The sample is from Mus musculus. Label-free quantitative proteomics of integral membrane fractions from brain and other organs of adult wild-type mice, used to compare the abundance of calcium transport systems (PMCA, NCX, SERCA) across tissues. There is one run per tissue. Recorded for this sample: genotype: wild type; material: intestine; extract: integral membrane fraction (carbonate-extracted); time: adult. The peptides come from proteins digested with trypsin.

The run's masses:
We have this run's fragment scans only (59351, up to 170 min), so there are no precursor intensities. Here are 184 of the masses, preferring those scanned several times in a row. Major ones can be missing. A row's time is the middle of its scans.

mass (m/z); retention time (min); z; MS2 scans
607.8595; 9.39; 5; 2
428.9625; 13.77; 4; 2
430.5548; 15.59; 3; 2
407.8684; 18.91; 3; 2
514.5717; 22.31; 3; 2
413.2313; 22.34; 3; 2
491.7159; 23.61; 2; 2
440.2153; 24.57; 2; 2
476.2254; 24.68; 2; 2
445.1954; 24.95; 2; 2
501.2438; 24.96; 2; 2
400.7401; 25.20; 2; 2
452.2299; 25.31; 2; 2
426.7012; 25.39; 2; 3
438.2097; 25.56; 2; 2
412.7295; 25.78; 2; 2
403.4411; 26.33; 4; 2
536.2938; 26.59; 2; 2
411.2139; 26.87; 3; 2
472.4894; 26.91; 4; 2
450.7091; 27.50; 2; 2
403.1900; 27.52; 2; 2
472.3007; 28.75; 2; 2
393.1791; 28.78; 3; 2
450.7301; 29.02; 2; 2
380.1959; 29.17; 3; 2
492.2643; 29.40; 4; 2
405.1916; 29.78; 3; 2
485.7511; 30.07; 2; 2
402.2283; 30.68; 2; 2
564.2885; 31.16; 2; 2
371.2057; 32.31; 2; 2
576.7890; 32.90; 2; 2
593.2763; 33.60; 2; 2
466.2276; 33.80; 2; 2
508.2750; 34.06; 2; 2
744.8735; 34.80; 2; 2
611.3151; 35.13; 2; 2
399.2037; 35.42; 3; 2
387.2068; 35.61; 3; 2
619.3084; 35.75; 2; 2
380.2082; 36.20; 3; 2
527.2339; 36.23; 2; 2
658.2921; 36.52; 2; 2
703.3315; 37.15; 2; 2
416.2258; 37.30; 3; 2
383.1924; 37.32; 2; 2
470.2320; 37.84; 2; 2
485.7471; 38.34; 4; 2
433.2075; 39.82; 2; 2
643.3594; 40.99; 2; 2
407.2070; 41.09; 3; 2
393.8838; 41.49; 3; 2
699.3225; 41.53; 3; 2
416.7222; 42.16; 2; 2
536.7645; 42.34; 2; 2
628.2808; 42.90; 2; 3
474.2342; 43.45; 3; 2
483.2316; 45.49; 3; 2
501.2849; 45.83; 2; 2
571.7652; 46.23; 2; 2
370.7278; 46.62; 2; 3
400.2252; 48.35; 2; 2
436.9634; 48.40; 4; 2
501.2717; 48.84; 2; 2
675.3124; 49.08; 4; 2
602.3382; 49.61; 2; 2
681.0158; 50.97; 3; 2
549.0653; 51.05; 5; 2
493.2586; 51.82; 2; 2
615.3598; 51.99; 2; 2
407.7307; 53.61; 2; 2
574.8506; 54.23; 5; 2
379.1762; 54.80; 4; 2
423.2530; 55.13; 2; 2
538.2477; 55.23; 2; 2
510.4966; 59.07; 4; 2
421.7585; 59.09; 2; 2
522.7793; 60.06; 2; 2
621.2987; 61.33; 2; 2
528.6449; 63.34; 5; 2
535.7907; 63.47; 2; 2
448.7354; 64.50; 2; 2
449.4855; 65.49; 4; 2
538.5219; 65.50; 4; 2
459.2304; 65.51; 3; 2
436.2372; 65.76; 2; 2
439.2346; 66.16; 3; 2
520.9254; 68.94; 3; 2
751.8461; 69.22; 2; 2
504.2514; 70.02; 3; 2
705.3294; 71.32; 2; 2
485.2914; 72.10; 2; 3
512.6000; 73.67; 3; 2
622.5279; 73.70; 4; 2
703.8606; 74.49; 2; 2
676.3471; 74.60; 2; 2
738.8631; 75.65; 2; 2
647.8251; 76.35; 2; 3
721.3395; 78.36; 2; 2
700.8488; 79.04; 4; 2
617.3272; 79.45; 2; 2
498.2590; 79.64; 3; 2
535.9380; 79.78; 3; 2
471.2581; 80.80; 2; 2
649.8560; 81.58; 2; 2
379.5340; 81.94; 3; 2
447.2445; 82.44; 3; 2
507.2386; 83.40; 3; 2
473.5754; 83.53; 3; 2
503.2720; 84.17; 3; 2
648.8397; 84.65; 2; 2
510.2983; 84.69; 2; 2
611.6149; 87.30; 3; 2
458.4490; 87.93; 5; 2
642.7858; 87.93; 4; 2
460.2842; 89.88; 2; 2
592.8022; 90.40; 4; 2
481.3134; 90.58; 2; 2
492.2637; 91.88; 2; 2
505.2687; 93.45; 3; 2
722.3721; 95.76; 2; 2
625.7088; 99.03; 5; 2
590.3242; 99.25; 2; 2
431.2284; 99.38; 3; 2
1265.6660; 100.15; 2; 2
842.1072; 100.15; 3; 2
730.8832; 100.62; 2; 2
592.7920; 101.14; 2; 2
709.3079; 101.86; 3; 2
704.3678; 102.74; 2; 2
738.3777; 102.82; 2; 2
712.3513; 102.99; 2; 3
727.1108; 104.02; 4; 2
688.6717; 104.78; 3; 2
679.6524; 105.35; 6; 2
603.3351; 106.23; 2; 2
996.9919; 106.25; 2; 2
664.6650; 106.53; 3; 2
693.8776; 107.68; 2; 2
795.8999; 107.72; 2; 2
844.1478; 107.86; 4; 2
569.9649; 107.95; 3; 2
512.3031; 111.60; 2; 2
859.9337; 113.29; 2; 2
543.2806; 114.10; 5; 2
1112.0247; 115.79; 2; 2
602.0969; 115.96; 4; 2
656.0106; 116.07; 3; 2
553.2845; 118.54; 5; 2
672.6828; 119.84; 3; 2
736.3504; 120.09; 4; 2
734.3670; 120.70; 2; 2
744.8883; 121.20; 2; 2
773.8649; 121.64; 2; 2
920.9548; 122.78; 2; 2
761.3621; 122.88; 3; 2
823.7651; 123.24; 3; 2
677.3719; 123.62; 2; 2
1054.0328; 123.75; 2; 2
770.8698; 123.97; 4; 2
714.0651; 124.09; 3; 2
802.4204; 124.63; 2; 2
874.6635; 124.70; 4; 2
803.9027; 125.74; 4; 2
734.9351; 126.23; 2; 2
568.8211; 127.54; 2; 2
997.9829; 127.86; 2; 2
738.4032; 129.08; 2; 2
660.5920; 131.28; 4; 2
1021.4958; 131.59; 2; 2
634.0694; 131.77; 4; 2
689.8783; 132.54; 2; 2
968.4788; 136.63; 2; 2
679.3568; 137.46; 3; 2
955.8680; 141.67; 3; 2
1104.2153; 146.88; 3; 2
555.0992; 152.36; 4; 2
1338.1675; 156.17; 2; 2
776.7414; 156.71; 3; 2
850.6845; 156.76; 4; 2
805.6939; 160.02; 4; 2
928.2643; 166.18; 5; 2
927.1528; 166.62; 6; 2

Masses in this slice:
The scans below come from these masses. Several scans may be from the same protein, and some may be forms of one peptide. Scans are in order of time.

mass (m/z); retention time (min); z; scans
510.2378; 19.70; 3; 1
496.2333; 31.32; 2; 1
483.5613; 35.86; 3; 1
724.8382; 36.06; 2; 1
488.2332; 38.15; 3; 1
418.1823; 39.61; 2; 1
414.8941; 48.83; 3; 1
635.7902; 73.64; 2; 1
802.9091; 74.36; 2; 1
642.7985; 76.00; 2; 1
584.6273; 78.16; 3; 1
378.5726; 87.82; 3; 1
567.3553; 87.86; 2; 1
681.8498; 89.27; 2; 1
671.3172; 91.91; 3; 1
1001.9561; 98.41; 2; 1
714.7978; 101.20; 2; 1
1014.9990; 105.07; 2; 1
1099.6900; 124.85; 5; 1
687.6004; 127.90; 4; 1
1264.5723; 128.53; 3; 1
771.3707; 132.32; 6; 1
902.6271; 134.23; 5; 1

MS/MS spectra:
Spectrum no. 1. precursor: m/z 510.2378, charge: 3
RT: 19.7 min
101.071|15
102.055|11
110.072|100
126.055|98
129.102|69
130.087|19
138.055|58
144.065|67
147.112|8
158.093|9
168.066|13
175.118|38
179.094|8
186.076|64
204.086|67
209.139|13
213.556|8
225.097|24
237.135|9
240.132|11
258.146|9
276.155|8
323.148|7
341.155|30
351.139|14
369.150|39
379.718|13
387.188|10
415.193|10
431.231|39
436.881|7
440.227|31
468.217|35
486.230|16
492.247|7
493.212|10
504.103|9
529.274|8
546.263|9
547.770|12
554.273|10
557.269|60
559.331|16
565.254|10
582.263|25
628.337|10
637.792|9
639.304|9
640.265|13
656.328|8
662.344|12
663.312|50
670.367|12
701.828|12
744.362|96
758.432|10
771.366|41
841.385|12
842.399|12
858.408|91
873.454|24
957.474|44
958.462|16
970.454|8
Annotation:
175.118 y1
431.231 y4
546.263 y5
744.362 y7
858.408 y8
957.474 y9
547.770 y10 2+
369.150 b4
468.217 b5
582.263 b6
158.093 y1-NH3
841.385 y8-NH3
351.139 b4-H2O
341.155 a4
440.227 a5
138.055 oxonium HexNAc fragment
144.065 oxonium HexNAc fragment
168.066 oxonium HexNAc-2H2O
186.076 oxonium HexNAc-H2O
204.086 oxonium HexNAc
663.312 Y0 2+
209.139 internal HV-CO
225.097 internal SH
237.135 internal HV
110.072 H immonium
Sequences that fit: {"GSSHVNPTDANAR + O-linked sugar of composition HexNAc1 (+203.079 Da) (site open)": 0.90}
Source protein: Polymeric immunoglobulin receptor (Pigr, O70570)

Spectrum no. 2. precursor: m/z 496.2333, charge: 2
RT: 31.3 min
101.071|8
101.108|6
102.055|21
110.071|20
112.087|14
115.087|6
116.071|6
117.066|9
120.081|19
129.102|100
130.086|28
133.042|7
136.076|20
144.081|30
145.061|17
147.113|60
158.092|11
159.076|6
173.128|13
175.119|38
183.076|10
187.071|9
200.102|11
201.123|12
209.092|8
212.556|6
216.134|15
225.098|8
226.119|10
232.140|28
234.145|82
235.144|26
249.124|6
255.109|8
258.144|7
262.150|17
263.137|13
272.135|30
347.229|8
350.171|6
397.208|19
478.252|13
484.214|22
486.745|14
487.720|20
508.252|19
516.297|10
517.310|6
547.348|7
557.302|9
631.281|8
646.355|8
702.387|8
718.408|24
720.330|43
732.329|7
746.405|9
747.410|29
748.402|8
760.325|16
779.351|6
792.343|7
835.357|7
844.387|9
Annotation:
175.119 y1
232.140 y2
508.252 y4
720.330 y6
835.357 y7
272.135 b2
484.214 b4
631.281 b5
760.325 b6
158.092 y1-NH3
255.109 b2-NH3
732.329 a6
487.720 precursor-NH3 2+
102.055 E immonium
112.087 R-NH3 immonium
120.081 F immonium
Sequences that fit: {"RDPDFEGR": 0.99}
Source protein: Polymeric immunoglobulin receptor (Pigr, O70570)

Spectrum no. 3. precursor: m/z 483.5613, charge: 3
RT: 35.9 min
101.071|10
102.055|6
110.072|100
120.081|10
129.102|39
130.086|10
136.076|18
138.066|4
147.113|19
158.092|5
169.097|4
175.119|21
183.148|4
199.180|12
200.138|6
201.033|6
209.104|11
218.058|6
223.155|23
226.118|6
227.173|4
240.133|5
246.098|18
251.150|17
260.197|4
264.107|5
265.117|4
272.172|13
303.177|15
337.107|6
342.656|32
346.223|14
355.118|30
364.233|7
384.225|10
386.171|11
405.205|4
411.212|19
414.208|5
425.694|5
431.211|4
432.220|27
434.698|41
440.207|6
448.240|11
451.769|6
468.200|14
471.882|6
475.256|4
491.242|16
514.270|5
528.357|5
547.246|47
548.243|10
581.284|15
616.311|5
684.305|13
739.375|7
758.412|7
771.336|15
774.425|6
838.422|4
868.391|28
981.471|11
Annotation:
175.119 y1
303.177 y3
432.220 y4
547.246 y5
684.305 y6
342.656 y6 2+
771.336 y7
386.171 y7 2+
868.391 y8
434.698 y8 2+
981.471 y9
491.242 y9 2+
616.311 y11 2+
411.212 y11 3+
218.058 b2
355.118 b3
468.200 b4
581.284 b5
158.092 y1-NH3
414.208 y4-H2O
425.694 y8-H2O 2+
337.107 b3-H2O
440.207 a4
199.180 internal IL-CO
223.155 internal HI-CO
227.173 internal IL
251.150 internal HI
364.233 internal HIL
102.055 E immonium
110.072 H immonium
Sequences that fit: {"GC(cam)HILPSHDEGAR": 0.99}
Source protein: Polymeric immunoglobulin receptor (Pigr, O70570)

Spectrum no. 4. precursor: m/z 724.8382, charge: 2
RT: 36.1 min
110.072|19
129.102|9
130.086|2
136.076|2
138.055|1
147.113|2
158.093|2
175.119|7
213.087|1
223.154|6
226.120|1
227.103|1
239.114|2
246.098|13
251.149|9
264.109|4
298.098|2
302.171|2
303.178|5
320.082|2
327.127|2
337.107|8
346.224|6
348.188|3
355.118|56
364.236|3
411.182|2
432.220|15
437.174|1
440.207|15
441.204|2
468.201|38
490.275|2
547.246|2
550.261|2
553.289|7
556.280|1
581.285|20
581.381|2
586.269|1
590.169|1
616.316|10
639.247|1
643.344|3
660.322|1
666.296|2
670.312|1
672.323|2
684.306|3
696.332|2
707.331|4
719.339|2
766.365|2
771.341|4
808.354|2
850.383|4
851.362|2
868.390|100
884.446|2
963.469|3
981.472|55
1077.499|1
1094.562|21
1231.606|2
Same neutral mass as scan 3, in a different charge state and at about the same time. Shared peaks include scan 3's y3, y4, y5, y6, y7, y8, y9 and y11 2+.
Annotation:
175.119 y1
303.178 y3
432.220 y4
547.246 y5
684.306 y6
771.341 y7
868.390 y8
981.472 y9
1094.562 y10
1231.606 y11
616.316 y11 2+
696.332 y12 2+
355.118 b3
468.201 b4
581.285 b5
158.093 y1-NH3
666.296 y6-H2O
850.383 y8-H2O
851.362 y8-NH3
963.469 y9-H2O
337.107 b3-H2O
660.322 b6-H2O
327.127 a3
440.207 a4
553.289 a5
223.154 internal HI-CO
251.149 internal HI
298.098 internal C(cam)H
364.236 internal HIL
411.182 internal C(cam)HI
437.174 internal PSHD
110.072 H immonium
Sequences that fit: {"GC(cam)HILPSHDEGAR": 0.99}
Source protein: Polymeric immunoglobulin receptor (Pigr, O70570)

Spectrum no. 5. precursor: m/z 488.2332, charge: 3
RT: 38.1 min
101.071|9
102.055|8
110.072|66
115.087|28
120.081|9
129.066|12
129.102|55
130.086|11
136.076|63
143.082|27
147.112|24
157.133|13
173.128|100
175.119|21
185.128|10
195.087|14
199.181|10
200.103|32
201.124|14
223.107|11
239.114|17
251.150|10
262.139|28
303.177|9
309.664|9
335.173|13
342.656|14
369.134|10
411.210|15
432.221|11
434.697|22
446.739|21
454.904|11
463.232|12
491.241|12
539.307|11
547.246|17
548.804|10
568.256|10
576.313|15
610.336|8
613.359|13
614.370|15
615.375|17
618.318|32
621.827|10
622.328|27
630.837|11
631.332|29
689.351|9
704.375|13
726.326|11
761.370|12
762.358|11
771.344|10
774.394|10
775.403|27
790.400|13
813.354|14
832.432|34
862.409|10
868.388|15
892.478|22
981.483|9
Relative to scan 3, this peptide measures about 14.02 Da heavier. Shared peaks include scan 3's y5, y6 2+, y7, y8, y8 2+, y9, y9 2+ and y11 3+. Shifted by that mass: that scan's b3 to 369.134.
Annotation:
175.119 y1
303.177 y3
432.221 y4
547.246 y5
342.656 y6 2+
771.344 y7
868.388 y8
434.697 y8 2+
981.483 y9
491.241 y9 2+
411.210 y11 3+
369.134 b3
761.370 b7-H2O
102.055 E immonium
110.072 H immonium
Sequences that fit: {"GC(pam)HILPSHDEGAR": 0.70, "other": 0.30}
Source protein: Polymeric immunoglobulin receptor (Pigr, O70570), if the peptide is right

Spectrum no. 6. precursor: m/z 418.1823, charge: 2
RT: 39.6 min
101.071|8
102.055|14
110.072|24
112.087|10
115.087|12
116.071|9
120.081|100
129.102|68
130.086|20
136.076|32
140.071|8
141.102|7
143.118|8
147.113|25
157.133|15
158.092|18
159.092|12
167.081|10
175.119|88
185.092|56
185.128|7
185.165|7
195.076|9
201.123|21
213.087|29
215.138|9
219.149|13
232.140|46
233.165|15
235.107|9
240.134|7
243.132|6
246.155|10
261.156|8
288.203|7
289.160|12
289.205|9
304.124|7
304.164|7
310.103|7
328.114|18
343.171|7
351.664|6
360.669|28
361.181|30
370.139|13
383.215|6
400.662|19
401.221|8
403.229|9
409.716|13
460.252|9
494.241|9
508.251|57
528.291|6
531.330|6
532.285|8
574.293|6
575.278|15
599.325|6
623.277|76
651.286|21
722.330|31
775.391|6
Relative to scan 2, the neutral mass is about 156.10 Da lighter. The peaks in common include scan 2's y1, y2 and y4. Shifted by that mass: that scan's b4 to 328.114 (b3 here).
Annotation:
175.119 y1
232.140 y2
361.181 y3
508.251 y4
623.277 y5
360.669 y6 2+
213.087 b2
328.114 b3
158.092 y1-NH3
343.171 y3-H2O
351.664 y6-H2O 2+
195.076 b2-H2O
310.103 b3-H2O
185.092 a2
102.055 E immonium
112.087 R-NH3 immonium
120.081 F immonium
Sequences that fit: {"DPDFEGR": 0.99}
Source protein: Polymeric immunoglobulin receptor (Pigr, O70570)

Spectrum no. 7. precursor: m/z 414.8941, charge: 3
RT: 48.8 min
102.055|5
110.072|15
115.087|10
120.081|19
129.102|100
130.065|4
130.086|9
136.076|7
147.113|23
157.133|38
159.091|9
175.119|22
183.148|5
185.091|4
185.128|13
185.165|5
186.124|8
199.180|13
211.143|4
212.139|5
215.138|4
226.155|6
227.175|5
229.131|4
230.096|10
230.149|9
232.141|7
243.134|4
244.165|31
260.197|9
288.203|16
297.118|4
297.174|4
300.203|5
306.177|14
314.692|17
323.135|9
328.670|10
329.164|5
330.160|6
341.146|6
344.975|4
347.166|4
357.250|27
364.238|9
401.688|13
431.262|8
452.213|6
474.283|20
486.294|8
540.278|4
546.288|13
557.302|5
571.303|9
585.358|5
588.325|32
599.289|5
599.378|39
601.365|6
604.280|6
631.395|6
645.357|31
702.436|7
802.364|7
Annotation:
175.119 y1
232.141 y2
347.166 y3
802.364 y7
401.688 y7 2+
452.213 y8 2+
227.175 b2
199.180 a2
Sequences that fit: {"ILITPKDDN(deam)GR": 0.70, "other": 0.30}
Source protein: Polymeric immunoglobulin receptor (Pigr, O70570), if the peptide is right

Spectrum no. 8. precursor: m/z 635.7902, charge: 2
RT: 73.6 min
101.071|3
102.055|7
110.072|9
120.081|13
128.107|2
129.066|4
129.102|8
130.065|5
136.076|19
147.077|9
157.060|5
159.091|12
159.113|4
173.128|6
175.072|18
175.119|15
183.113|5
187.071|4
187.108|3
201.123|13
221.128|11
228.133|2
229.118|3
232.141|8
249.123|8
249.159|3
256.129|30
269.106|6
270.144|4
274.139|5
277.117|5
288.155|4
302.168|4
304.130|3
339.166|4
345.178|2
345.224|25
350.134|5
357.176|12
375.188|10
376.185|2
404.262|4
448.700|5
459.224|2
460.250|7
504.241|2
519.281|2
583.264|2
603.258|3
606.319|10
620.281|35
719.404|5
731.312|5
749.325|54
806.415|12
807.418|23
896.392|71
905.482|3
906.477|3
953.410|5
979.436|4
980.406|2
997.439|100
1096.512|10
Annotation:
175.119 y1
232.141 y2
345.224 y3
460.250 y4
620.281 y5
749.325 y6
896.392 y7
448.700 y7 2+
997.439 y8
1096.512 y9
175.072 b2
274.139 b3
375.188 b4
603.258 y5-NH3
731.312 y6-H2O
979.436 y8-H2O
980.406 y8-NH3
583.264 y10-H2O 2+
157.060 b2-H2O
256.129 b3-H2O
357.176 b4-H2O
504.241 b5-H2O
147.077 a2
159.113 internal SV-CO
173.128 internal VT-CO
183.113 internal VT-H2O
187.108 internal SV
201.123 internal VT
221.128 internal TF-CO
229.118 internal DL
249.123 internal TF
270.144 internal SVT-H2O
277.117 internal FE
288.155 internal SVT
102.055 E immonium
120.081 F immonium
Sequences that fit: {"SSVTFEC(cam)DLGR": 0.99}
Source protein: Polymeric immunoglobulin receptor (Pigr, O70570)
Likely interfering peptide: MHEDINEEWISDKTR/3 at m/z 634.96, with b2 269.106, y3 404.262, y5 606.319, y6 719.404, y7 905.482

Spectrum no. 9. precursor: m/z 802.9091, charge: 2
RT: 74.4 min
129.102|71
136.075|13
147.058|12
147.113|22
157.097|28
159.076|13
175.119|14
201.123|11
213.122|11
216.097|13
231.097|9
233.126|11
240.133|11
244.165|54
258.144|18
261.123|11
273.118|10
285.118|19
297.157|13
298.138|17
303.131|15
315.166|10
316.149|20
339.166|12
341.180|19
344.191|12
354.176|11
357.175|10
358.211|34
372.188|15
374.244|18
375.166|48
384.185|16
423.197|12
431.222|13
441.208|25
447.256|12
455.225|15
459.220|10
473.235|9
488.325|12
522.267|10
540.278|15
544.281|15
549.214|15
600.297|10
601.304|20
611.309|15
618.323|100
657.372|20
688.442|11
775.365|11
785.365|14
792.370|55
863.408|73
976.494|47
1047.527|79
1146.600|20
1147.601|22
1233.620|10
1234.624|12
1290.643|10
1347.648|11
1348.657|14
Annotation:
147.113 y1
244.165 y2
358.211 y3
618.323 y5
792.370 y6
863.408 y7
976.494 y8
1047.527 y9
1146.600 y10
1233.620 y11
1290.643 y12
157.097 b2
258.144 b3
315.166 b4
372.188 b5
459.220 b6
341.180 y3-NH3
601.304 y5-NH3
240.133 b3-H2O
297.157 b4-H2O
354.176 b5-H2O
441.208 b6-H2O
540.278 b7-H2O
611.309 b8-H2O
129.102 a2
344.191 a5
431.222 a6
159.076 internal TG
201.123 internal VT
216.097 internal TGG
233.126 internal PY-CO
261.123 internal PY
303.131 internal TGGS
375.166 internal PYN
549.214 internal C(pam)PYN
136.075 Y immonium
1147.601 y10 isotope
1234.624 y11 isotope
Sequences that fit: {"GVTGGSVAIAC(pam)PYNPK": 0.90}
Source protein: Polymeric immunoglobulin receptor (Pigr, O70570)

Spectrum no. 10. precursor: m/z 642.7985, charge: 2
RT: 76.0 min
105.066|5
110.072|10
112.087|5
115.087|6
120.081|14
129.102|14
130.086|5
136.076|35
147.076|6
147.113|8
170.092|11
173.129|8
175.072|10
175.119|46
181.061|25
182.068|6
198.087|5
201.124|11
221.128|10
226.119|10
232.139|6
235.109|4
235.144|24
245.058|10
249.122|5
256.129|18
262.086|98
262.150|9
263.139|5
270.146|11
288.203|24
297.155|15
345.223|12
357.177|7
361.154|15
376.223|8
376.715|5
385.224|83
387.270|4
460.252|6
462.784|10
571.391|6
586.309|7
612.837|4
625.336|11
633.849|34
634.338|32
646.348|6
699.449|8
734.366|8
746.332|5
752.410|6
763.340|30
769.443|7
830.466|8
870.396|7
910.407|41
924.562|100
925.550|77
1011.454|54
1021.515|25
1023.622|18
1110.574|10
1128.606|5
Against scan 8, the neutral mass is about 14.02 Da heavier. Recurring here: that scan's b2, y1, y2, y3 and y4. Moved by the same mass: scan 8's y6 to 763.340, y7 to 910.407, y8 to 1011.454.
Annotation:
175.119 y1
232.139 y2
345.223 y3
460.252 y4
763.340 y6
910.407 y7
1011.454 y8
175.072 b2
256.129 b3-H2O
357.177 b4-H2O
147.076 a2
112.087 R-NH3 immonium
120.081 F immonium
Sequences that fit: {"SSVTFE(me)C(cam)DLGR": 0.80, "SSVTFEC(cam)D(me)LGR": 0.10}
Source protein: Polymeric immunoglobulin receptor (Pigr, O70570)

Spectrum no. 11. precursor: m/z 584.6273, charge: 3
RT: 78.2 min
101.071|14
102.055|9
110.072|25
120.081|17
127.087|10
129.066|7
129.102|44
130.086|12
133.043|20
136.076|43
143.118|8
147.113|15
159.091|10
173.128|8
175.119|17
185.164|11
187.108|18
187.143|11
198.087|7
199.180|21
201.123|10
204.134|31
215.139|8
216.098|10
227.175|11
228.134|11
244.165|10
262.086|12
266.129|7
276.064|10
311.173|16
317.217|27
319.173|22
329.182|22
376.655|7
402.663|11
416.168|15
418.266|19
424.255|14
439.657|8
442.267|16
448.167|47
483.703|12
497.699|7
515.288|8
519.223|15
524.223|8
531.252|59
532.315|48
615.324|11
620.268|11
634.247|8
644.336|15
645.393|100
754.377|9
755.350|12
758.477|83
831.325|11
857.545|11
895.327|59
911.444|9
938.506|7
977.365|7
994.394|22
Annotation:
147.113 y1
204.134 y2
317.217 y3
418.266 y4
645.393 y6
758.477 y7
857.545 y8
262.086 b2
519.223 b4
620.268 b5
895.327 b7
448.167 b7 2+
994.394 b8
497.699 b8 2+
129.102 y1-H2O
130.086 y1-NH3
187.108 y2-NH3
201.123 y4-NH3 2+
198.087 b2-CH4SO
831.325 b7-CH4SO
439.657 b7-NH3 2+
977.365 b8-NH3
187.143 internal TL-CO
199.180 internal II-CO
215.139 internal TL
216.098 internal NT
227.175 internal II
228.134 internal IN
276.064 internal C(cam)D
311.173 internal INT-H2O
329.182 internal INT
442.267 internal IINT
102.055 E immonium
133.043 C(cam) immonium
Sequences that fit: {"M(ox)NKETC(cam)DVIINTLGK": 0.99}
Source protein: Polymeric immunoglobulin receptor (Pigr, O70570)

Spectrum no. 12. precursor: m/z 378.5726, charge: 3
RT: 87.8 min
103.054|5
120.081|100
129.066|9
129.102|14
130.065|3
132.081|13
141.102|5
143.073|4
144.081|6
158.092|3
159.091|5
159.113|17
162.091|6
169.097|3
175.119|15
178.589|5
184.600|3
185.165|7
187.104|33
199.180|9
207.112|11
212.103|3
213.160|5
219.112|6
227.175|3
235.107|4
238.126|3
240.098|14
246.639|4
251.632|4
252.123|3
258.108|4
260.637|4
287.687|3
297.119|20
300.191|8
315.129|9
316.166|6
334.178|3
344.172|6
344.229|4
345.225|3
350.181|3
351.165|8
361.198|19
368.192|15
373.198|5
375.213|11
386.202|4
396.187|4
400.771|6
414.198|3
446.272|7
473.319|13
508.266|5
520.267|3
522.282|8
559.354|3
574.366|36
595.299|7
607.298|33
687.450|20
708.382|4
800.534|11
Annotation:
473.319 y4
574.366 y5
287.687 y5 2+
687.450 y6
344.229 y6 2+
800.534 y7
400.771 y7 2+
235.107 b2
334.178 b3
129.102 y1-H2O
316.166 b3-H2O
207.112 a2
300.191 internal SVL
120.081 F immonium
Sequences that fit: {"FSVLITGLRK": 0.99}
Source protein: Polymeric immunoglobulin receptor (Pigr, O70570)

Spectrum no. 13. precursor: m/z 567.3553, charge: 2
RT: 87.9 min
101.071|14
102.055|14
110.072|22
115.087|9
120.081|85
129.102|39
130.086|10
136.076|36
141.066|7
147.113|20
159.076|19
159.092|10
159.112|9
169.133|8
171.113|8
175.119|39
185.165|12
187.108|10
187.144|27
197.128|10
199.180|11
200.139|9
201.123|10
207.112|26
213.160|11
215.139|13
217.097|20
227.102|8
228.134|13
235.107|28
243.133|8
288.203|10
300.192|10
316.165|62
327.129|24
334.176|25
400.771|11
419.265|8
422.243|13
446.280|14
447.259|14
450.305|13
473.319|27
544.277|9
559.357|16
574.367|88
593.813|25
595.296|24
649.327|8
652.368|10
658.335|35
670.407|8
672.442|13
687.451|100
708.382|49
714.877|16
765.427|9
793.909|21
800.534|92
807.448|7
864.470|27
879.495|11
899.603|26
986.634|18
The same neutral mass as scan 12, in a different charge state and at about the same time. Shared peaks include that scan's b2, b3, y4, y5, y6, y7 and y7 2+.
Annotation:
147.113 y1
473.319 y4
574.367 y5
687.451 y6
800.534 y7
400.771 y7 2+
899.603 y8
450.305 y8 2+
986.634 y9
235.107 b2
334.176 b3
447.259 b4
129.102 y1-H2O
130.086 y1-NH3
217.097 b2-H2O
316.165 b3-H2O
207.112 a2
419.265 a4
141.066 internal TG-H2O
159.076 internal TG
159.112 internal SV-CO
171.113 internal GL
185.165 internal VL-CO
187.108 internal SV
187.144 internal IT-CO
197.128 internal IT-H2O
213.160 internal VL
215.139 internal IT
300.192 internal SVL
120.081 F immonium
Sequences that fit: {"FSVLITGLRK": 0.99}
Source protein: Polymeric immunoglobulin receptor (Pigr, O70570)

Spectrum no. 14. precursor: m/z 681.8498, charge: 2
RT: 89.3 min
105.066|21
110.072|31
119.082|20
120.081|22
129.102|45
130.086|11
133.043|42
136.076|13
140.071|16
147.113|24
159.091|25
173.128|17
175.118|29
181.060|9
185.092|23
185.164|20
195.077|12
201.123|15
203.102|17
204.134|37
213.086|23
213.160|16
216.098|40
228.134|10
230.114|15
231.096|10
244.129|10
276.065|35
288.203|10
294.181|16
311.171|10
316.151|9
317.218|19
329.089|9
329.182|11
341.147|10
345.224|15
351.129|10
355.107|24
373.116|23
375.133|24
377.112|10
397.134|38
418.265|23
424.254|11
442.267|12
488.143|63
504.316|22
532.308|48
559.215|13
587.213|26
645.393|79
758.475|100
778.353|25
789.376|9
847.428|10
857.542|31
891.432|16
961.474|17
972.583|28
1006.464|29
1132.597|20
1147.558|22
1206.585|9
Compared with scan 11, this peptide measures about 389.18 Da lighter. Shared peaks include scan 11's y1, y2, y3, y4, y6, y7 and y8. Shifted by that mass: scan 11's b5 to 231.096 (b2 here).
Annotation:
147.113 y1
204.134 y2
317.218 y3
418.265 y4
532.308 y5
645.393 y6
758.475 y7
857.542 y8
1132.597 y10
231.096 b2
129.102 y1-H2O
130.086 y1-NH3
213.086 b2-H2O
373.116 b3-H2O
488.143 b4-H2O
587.213 b5-H2O
203.102 a2
311.171 internal INT-H2O
329.182 internal INT
375.133 internal C(cam)DV
377.112 internal TC(cam)D
442.267 internal IINT
133.043 C(cam) immonium
Sequences that fit: {"ETC(cam)DVIINTLGK": 0.99}
Source protein: Polymeric immunoglobulin receptor (Pigr, O70570)

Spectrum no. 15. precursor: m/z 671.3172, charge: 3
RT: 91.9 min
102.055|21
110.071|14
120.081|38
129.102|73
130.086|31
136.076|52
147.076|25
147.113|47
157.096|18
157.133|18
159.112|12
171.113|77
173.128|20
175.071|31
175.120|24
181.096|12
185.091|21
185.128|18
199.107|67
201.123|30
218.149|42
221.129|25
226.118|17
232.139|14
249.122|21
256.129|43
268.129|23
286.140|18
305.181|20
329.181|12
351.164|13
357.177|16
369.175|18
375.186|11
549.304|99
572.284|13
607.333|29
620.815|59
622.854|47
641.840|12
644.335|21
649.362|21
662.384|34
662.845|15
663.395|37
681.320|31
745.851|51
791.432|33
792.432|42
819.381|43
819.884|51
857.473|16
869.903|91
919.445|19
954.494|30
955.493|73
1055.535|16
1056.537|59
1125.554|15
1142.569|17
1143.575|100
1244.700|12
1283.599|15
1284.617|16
Relative to scan 8, this peptide measures about 741.36 Da heavier. Shared peaks include scan 8's b2 and b4. Moved by the same mass, divided by the ion's charge: that scan's y7 2+ to 819.381 (y14 2+ here).
Annotation:
147.113 y1
218.149 y2
681.320 y12 2+
745.851 y13 2+
819.381 y14 2+
869.903 y15 2+
919.445 y16 2+
175.071 b2
375.186 b4
129.102 y1-H2O
130.086 y1-NH3
201.123 y2-NH3
329.181 y3-H2O
955.493 y9-H2O
256.129 b3-H2O
357.177 b4-H2O
147.076 a2
102.055 E immonium
120.081 F immonium
819.884 y14 2+ isotope
Sequences that fit: {"SSVTFEC(cam)DLGREVANEAK": 0.90}
Source protein: Polymeric immunoglobulin receptor (Pigr, O70570)
Likely interfering peptide: TPSTYELPFGTK/2 at m/z 670.84, with b2 199.107, b3 286.140, y3 305.181, y5 549.304, y6 662.384, y7 791.432, y8 954.494, y9 1055.535, y10 1142.569

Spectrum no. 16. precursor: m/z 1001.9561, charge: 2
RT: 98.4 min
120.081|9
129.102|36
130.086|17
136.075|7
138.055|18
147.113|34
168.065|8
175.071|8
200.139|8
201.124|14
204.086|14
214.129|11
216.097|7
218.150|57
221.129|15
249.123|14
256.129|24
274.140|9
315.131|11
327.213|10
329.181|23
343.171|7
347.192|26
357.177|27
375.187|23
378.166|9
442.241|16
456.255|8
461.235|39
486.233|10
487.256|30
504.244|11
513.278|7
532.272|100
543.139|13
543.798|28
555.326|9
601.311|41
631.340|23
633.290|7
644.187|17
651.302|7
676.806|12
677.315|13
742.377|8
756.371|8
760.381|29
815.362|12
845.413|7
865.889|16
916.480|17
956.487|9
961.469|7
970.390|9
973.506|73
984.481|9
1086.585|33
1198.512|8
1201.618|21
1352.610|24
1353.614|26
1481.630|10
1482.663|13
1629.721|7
Against scan 15, the neutral mass is about 9.03 Da lighter. The peaks in common include scan 15's b2, b4, y1 and y2. Shifted by that mass, divided by the ion's charge: that scan's y12 2+ to 676.806.
Annotation:
147.113 y1
218.150 y2
347.192 y3
461.235 y4
532.272 y5
631.340 y6
760.381 y7
916.480 y8
973.506 y9
487.256 y9 2+
1086.585 y10
543.798 y10 2+
1201.618 y11
601.311 y11 2+
1352.610 y12
676.806 y12 2+
175.071 b2
274.140 b3
375.187 b4
651.302 b6
129.102 y1-H2O
130.086 y1-NH3
200.139 y2-H2O
201.124 y2-NH3
329.181 y3-H2O
742.377 y7-H2O
956.487 y9-NH3
256.129 b3-H2O
357.177 b4-H2O
504.244 b5-H2O
633.290 b6-H2O
214.129 internal GR
221.129 internal TF-CO
249.123 internal TF
315.131 internal ANE
327.213 internal LGR
343.171 internal GRE
378.166 internal TFE
442.241 internal DLGR
456.255 internal LGRE
543.139 internal FEC(triox)D
120.081 F immonium
1353.614 y12 isotope
Sequences that fit: {"SSVTFEC(triox)DLGREVANEAK": 0.90}
Source protein: Polymeric immunoglobulin receptor (Pigr, O70570)

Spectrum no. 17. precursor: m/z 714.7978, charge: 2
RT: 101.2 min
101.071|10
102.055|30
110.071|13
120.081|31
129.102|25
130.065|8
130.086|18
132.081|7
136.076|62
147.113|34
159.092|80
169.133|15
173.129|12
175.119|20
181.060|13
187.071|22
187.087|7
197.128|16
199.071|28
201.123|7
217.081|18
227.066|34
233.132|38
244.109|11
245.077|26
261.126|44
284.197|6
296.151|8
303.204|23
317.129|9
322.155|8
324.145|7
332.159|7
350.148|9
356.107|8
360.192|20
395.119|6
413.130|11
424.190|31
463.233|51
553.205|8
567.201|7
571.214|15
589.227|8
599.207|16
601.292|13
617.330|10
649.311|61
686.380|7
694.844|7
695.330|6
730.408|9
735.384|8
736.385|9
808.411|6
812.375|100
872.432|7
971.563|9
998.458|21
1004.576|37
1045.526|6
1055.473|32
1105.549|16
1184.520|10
Annotation:
147.113 y1
303.204 y3
463.233 y4
649.311 y5
812.375 y6
998.458 y7
1055.473 y8
1184.520 y9
245.077 b2
129.102 y1-H2O
130.086 y1-NH3
227.066 b2-H2O
356.107 b3-H2O
413.130 b4-H2O
599.207 b5-H2O
102.055 a1
217.081 a2
187.071 internal EG
244.109 internal GW
317.129 internal C(cam)GV
322.155 internal WY-CO
350.148 internal WY
567.201 internal YWC(cam)G
136.076 Y immonium
159.092 W immonium
Sequences that fit: {"EDEGWYWC(cam)GVK": 0.99}
Source protein: Polymeric immunoglobulin receptor (Pigr, O70570)

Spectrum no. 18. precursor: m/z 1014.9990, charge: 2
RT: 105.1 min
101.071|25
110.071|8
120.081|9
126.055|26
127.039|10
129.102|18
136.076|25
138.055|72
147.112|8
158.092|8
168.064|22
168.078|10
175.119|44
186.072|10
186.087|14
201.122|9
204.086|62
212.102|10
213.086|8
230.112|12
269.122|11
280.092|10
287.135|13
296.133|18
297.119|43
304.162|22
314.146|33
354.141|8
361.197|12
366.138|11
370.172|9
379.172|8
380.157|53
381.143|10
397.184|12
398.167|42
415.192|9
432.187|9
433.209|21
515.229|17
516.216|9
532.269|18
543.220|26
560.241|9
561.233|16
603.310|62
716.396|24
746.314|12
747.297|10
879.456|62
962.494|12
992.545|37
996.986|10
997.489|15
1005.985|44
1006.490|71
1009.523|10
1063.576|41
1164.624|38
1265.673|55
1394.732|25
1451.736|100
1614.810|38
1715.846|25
Annotation:
175.119 y1
304.162 y2
433.209 y3
532.269 y4
603.310 y5
716.396 y6
879.456 y7
992.545 y8
1063.576 y9
1164.624 y10
1265.673 y11
1451.736 y13
1614.810 y14
1715.846 y15
186.087 b2
314.146 b3
415.192 b4
287.135 y2-NH3
168.078 b2-H2O
296.133 b3-H2O
297.119 b3-NH3
397.184 b4-H2O
398.167 b4-NH3
560.241 b5-H2O
561.233 b5-NH3
746.314 b7-H2O
747.297 b7-NH3
101.071 a1
158.092 a2
1005.985 precursor-H2O 2+
1006.490 precursor-NH3 2+
212.102 internal QT-H2O
230.112 internal QT
136.076 Y immonium
Sequences that fit: {"QGQTYGETTAIYIAVEER": 0.99}
Source protein: Polymeric immunoglobulin receptor (Pigr, O70570)

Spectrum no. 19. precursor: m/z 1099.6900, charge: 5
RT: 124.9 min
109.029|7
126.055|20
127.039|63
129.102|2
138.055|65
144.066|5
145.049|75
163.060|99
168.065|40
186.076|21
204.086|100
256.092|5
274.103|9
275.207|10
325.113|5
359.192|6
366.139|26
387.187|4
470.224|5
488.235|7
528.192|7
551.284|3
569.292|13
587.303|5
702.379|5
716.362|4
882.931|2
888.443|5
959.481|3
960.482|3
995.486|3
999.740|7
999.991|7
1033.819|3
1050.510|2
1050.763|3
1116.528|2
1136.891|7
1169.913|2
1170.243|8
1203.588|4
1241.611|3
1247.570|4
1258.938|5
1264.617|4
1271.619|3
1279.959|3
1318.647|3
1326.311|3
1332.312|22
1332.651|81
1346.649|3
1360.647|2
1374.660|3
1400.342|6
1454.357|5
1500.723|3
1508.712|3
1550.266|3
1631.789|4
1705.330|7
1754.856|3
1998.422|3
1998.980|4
Annotation: -
Sequences that fit: unidentified

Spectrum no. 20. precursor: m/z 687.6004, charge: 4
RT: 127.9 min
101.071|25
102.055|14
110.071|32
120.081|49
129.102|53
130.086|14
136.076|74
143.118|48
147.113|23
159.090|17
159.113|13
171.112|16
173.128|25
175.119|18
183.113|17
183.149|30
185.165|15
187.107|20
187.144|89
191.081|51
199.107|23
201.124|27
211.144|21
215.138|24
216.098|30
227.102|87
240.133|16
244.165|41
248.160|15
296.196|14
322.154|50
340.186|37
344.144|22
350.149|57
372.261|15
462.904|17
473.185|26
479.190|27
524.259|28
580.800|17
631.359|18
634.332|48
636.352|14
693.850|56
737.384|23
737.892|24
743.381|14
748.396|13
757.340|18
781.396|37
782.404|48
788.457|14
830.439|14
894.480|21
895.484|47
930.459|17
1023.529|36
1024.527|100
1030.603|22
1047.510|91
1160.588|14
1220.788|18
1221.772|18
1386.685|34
Annotation:
147.113 y1
248.160 y2
748.396 y6
1047.510 y9
524.259 y9 2+
1160.588 y10
580.800 y10 2+
1386.685 y12
693.850 y12 2+
462.904 y12 3+
743.381 y13 2+
171.112 b2
129.102 y1-H2O
130.086 y1-NH3
240.133 b3-H2O
930.459 b9-H2O
143.118 a2
340.186 internal PEL
101.071 Q immonium
102.055 E immonium
110.071 H immonium
120.081 F immonium
136.076 Y immonium
Sequences that fit: {"GLSFDVSLEVSQVPELPSDTHVYTK": 0.90}
Source protein: Polymeric immunoglobulin receptor (Pigr, O70570)
Likely interfering peptide: YWEIFPNTFR/2 at m/z 686.84, with y1 175.119, b2 350.149, b3 479.190, y5 634.332, y6 781.396, y7 894.480, y8 1023.529

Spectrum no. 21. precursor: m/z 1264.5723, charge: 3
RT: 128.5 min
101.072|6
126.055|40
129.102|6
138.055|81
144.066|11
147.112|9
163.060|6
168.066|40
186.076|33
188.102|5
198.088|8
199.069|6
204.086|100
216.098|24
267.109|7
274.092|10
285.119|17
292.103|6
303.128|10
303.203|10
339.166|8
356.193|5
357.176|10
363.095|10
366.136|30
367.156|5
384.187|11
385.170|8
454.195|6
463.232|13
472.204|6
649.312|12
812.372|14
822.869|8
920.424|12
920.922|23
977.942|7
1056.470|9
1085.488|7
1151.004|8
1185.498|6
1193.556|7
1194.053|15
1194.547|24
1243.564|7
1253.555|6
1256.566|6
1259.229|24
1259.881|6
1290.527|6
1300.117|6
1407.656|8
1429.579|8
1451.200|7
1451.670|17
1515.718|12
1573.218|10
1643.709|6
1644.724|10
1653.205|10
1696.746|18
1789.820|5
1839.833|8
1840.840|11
Relative to scan 17, the neutral mass is about 2363.11 Da heavier. The peaks in common include that scan's y1, y3, y4, y5 and y6.
Annotation:
147.112 y1
303.203 y3
463.232 y4
649.312 y5
812.372 y6
1643.709 y13
1839.833 y15
920.424 y15 2+
1193.556 y20 2+
216.098 b2
303.128 b3
129.102 y1-H2O
198.088 b2-H2O
199.069 b2-NH3
285.119 b3-H2O
384.187 b4-H2O
385.170 b4-NH3
472.204 b5-NH3
1290.527 b12-NH3
101.072 a1
188.102 a2
363.095 internal SC(cam)D
920.922 y15 2+ isotope
1194.053 y20 2+ isotope
1194.547 y20 2+ 2nd isotope
1644.724 y13 isotope
1840.840 y15 isotope
Sequences that fit: {"QSSVSC(cam)DQSSQLVSMTLNPVSKEDEGWYWC(cam)GVK": 0.90}
Source protein: Polymeric immunoglobulin receptor (Pigr, O70570)

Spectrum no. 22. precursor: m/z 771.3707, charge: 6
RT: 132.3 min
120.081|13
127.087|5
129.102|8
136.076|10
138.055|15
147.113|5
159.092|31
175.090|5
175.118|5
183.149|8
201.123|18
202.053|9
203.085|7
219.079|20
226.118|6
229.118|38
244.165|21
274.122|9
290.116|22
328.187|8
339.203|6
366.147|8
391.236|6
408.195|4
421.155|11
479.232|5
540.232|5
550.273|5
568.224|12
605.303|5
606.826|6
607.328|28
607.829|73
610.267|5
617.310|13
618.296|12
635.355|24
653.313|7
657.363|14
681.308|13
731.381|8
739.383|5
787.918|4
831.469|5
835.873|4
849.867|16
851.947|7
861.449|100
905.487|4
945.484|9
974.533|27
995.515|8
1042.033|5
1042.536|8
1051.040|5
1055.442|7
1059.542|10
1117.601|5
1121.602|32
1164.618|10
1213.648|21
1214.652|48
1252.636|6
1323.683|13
Annotation:
175.118 y1
731.381 y12 2+
787.918 y13 2+
851.947 y14 2+
995.515 y16 2+
1059.542 y17 2+
1164.618 y19 2+
849.867 b16 2+
1055.442 b20 2+
1051.040 y17-NH3 2+
120.081 F immonium
136.076 Y immonium
159.092 W immonium
Sequences that fit: {"KEDAGHYQC(cam)GAHSSGLPQEGWPIQTWQLFVNEESTIPNRR": 0.60, "other": 0.40}
Source protein: Polymeric immunoglobulin receptor (Pigr, O70570), if the peptide is right
Likely interfering peptide: AM(ox)AMFLPEPFFPK/2 at m/z 771.38, with y1 147.113, b2 219.079, y2 244.165, b3 290.116, y3 391.236, b4 421.155, b5 568.224, y5 635.355, b6 681.308, y7 861.449, y8 974.533, y9 1121.602, y10 1252.636, y11 1323.683

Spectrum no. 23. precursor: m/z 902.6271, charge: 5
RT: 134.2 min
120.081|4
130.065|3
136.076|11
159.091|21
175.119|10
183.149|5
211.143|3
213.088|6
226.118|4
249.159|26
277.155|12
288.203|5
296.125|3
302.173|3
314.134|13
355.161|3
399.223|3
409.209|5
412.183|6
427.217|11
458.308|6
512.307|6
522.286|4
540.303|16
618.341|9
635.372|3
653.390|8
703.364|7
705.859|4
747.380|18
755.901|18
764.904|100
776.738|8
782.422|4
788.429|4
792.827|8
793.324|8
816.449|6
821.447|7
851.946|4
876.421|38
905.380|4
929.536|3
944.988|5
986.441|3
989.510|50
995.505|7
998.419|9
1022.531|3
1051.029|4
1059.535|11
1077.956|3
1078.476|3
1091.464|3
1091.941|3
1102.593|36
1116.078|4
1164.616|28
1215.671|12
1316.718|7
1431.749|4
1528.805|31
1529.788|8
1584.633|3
Annotation:
175.119 y1
851.946 y14 2+
944.988 y15 2+
995.505 y16 2+
1059.535 y17 2+
1116.078 y18 2+
1164.616 y19 2+
776.738 y19 3+
1584.633 b15
792.827 b15 2+
905.380 b17 2+
998.419 b19 2+
1091.464 b20 2+
1051.029 y17-NH3 2+
302.173 internal STI
355.161 internal PQE
399.223 internal STIP
412.183 internal PQEG
120.081 F immonium
136.076 Y immonium
159.091 W immonium
793.324 b15 2+ isotope
Sequences that fit: {"ED(me)AGHYQC(cam)GAHSSGLPQEGWPIQTWQLFVNEESTIPNRR": 0.20, "E(me)DAGHYQC(cam)GAHSSGLPQEGWPIQTWQLFVNEESTIPNRR": 0.15, "other": 0.65}
Source protein: Polymeric immunoglobulin receptor (Pigr, O70570), if the peptide is right

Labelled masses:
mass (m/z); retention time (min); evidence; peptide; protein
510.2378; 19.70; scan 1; GSSHVNPTDANAR with O-linked sugar of composition HexNAc1 (+203.079 Da); the site is not settled; Pigr
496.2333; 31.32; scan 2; RDPDFEGR; Pigr
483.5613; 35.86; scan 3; GC(cam)HILPSHDEGAR; Pigr
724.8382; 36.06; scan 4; GC(cam)HILPSHDEGAR; Pigr
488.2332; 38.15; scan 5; GC(pam)HILPSHDEGAR (uncertain); Pigr, if the peptide is right
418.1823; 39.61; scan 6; DPDFEGR; Pigr
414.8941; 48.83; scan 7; ILITPKDDN(deam)GR (uncertain); Pigr, if the peptide is right
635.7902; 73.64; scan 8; SSVTFEC(cam)DLGR; Pigr
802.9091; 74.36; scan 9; GVTGGSVAIAC(pam)PYNPK; Pigr
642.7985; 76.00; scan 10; SSVTFE(me)C(cam)DLGR (site uncertain); Pigr
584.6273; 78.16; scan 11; M(ox)NKETC(cam)DVIINTLGK; Pigr
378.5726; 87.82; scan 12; FSVLITGLRK; Pigr
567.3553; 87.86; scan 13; FSVLITGLRK; Pigr
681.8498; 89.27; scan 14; ETC(cam)DVIINTLGK; Pigr
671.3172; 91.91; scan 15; SSVTFEC(cam)DLGREVANEAK; Pigr
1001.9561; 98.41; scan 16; SSVTFEC(triox)DLGREVANEAK; Pigr
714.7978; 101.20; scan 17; EDEGWYWC(cam)GVK; Pigr
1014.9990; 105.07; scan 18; QGQTYGETTAIYIAVEER; Pigr
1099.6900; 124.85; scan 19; no label; -
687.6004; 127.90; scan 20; GLSFDVSLEVSQVPELPSDTHVYTK; Pigr
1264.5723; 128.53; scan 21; QSSVSC(cam)DQSSQLVSMTLNPVSKEDEGWYWC(cam)GVK; Pigr
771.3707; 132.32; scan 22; KEDAGHYQC(cam)GAHSSGLPQEGWPIQTWQLFVNEESTIPNRR (uncertain); Pigr, if the peptide is right
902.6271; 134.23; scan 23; ED(me)AGHYQC(cam)GAHSSGLPQEGWPIQTWQLFVNEESTIPNRR (only a guess); Pigr, if the peptide is right

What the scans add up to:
- Scans 1, 2, 3, 4, 6, 8, 9, 10, 11, 12, 13, 14, 15, 16, 17, 18, 20 and 21: 14 peptides of Polymeric immunoglobulin receptor (Pigr, O70570). These scans cover residues 118-142, 251-268, 273-295, 307-316, 360-375, 504-567 and 570-582 of its 771 residues. Scans 5, 7, 22 and 23 may belong here too.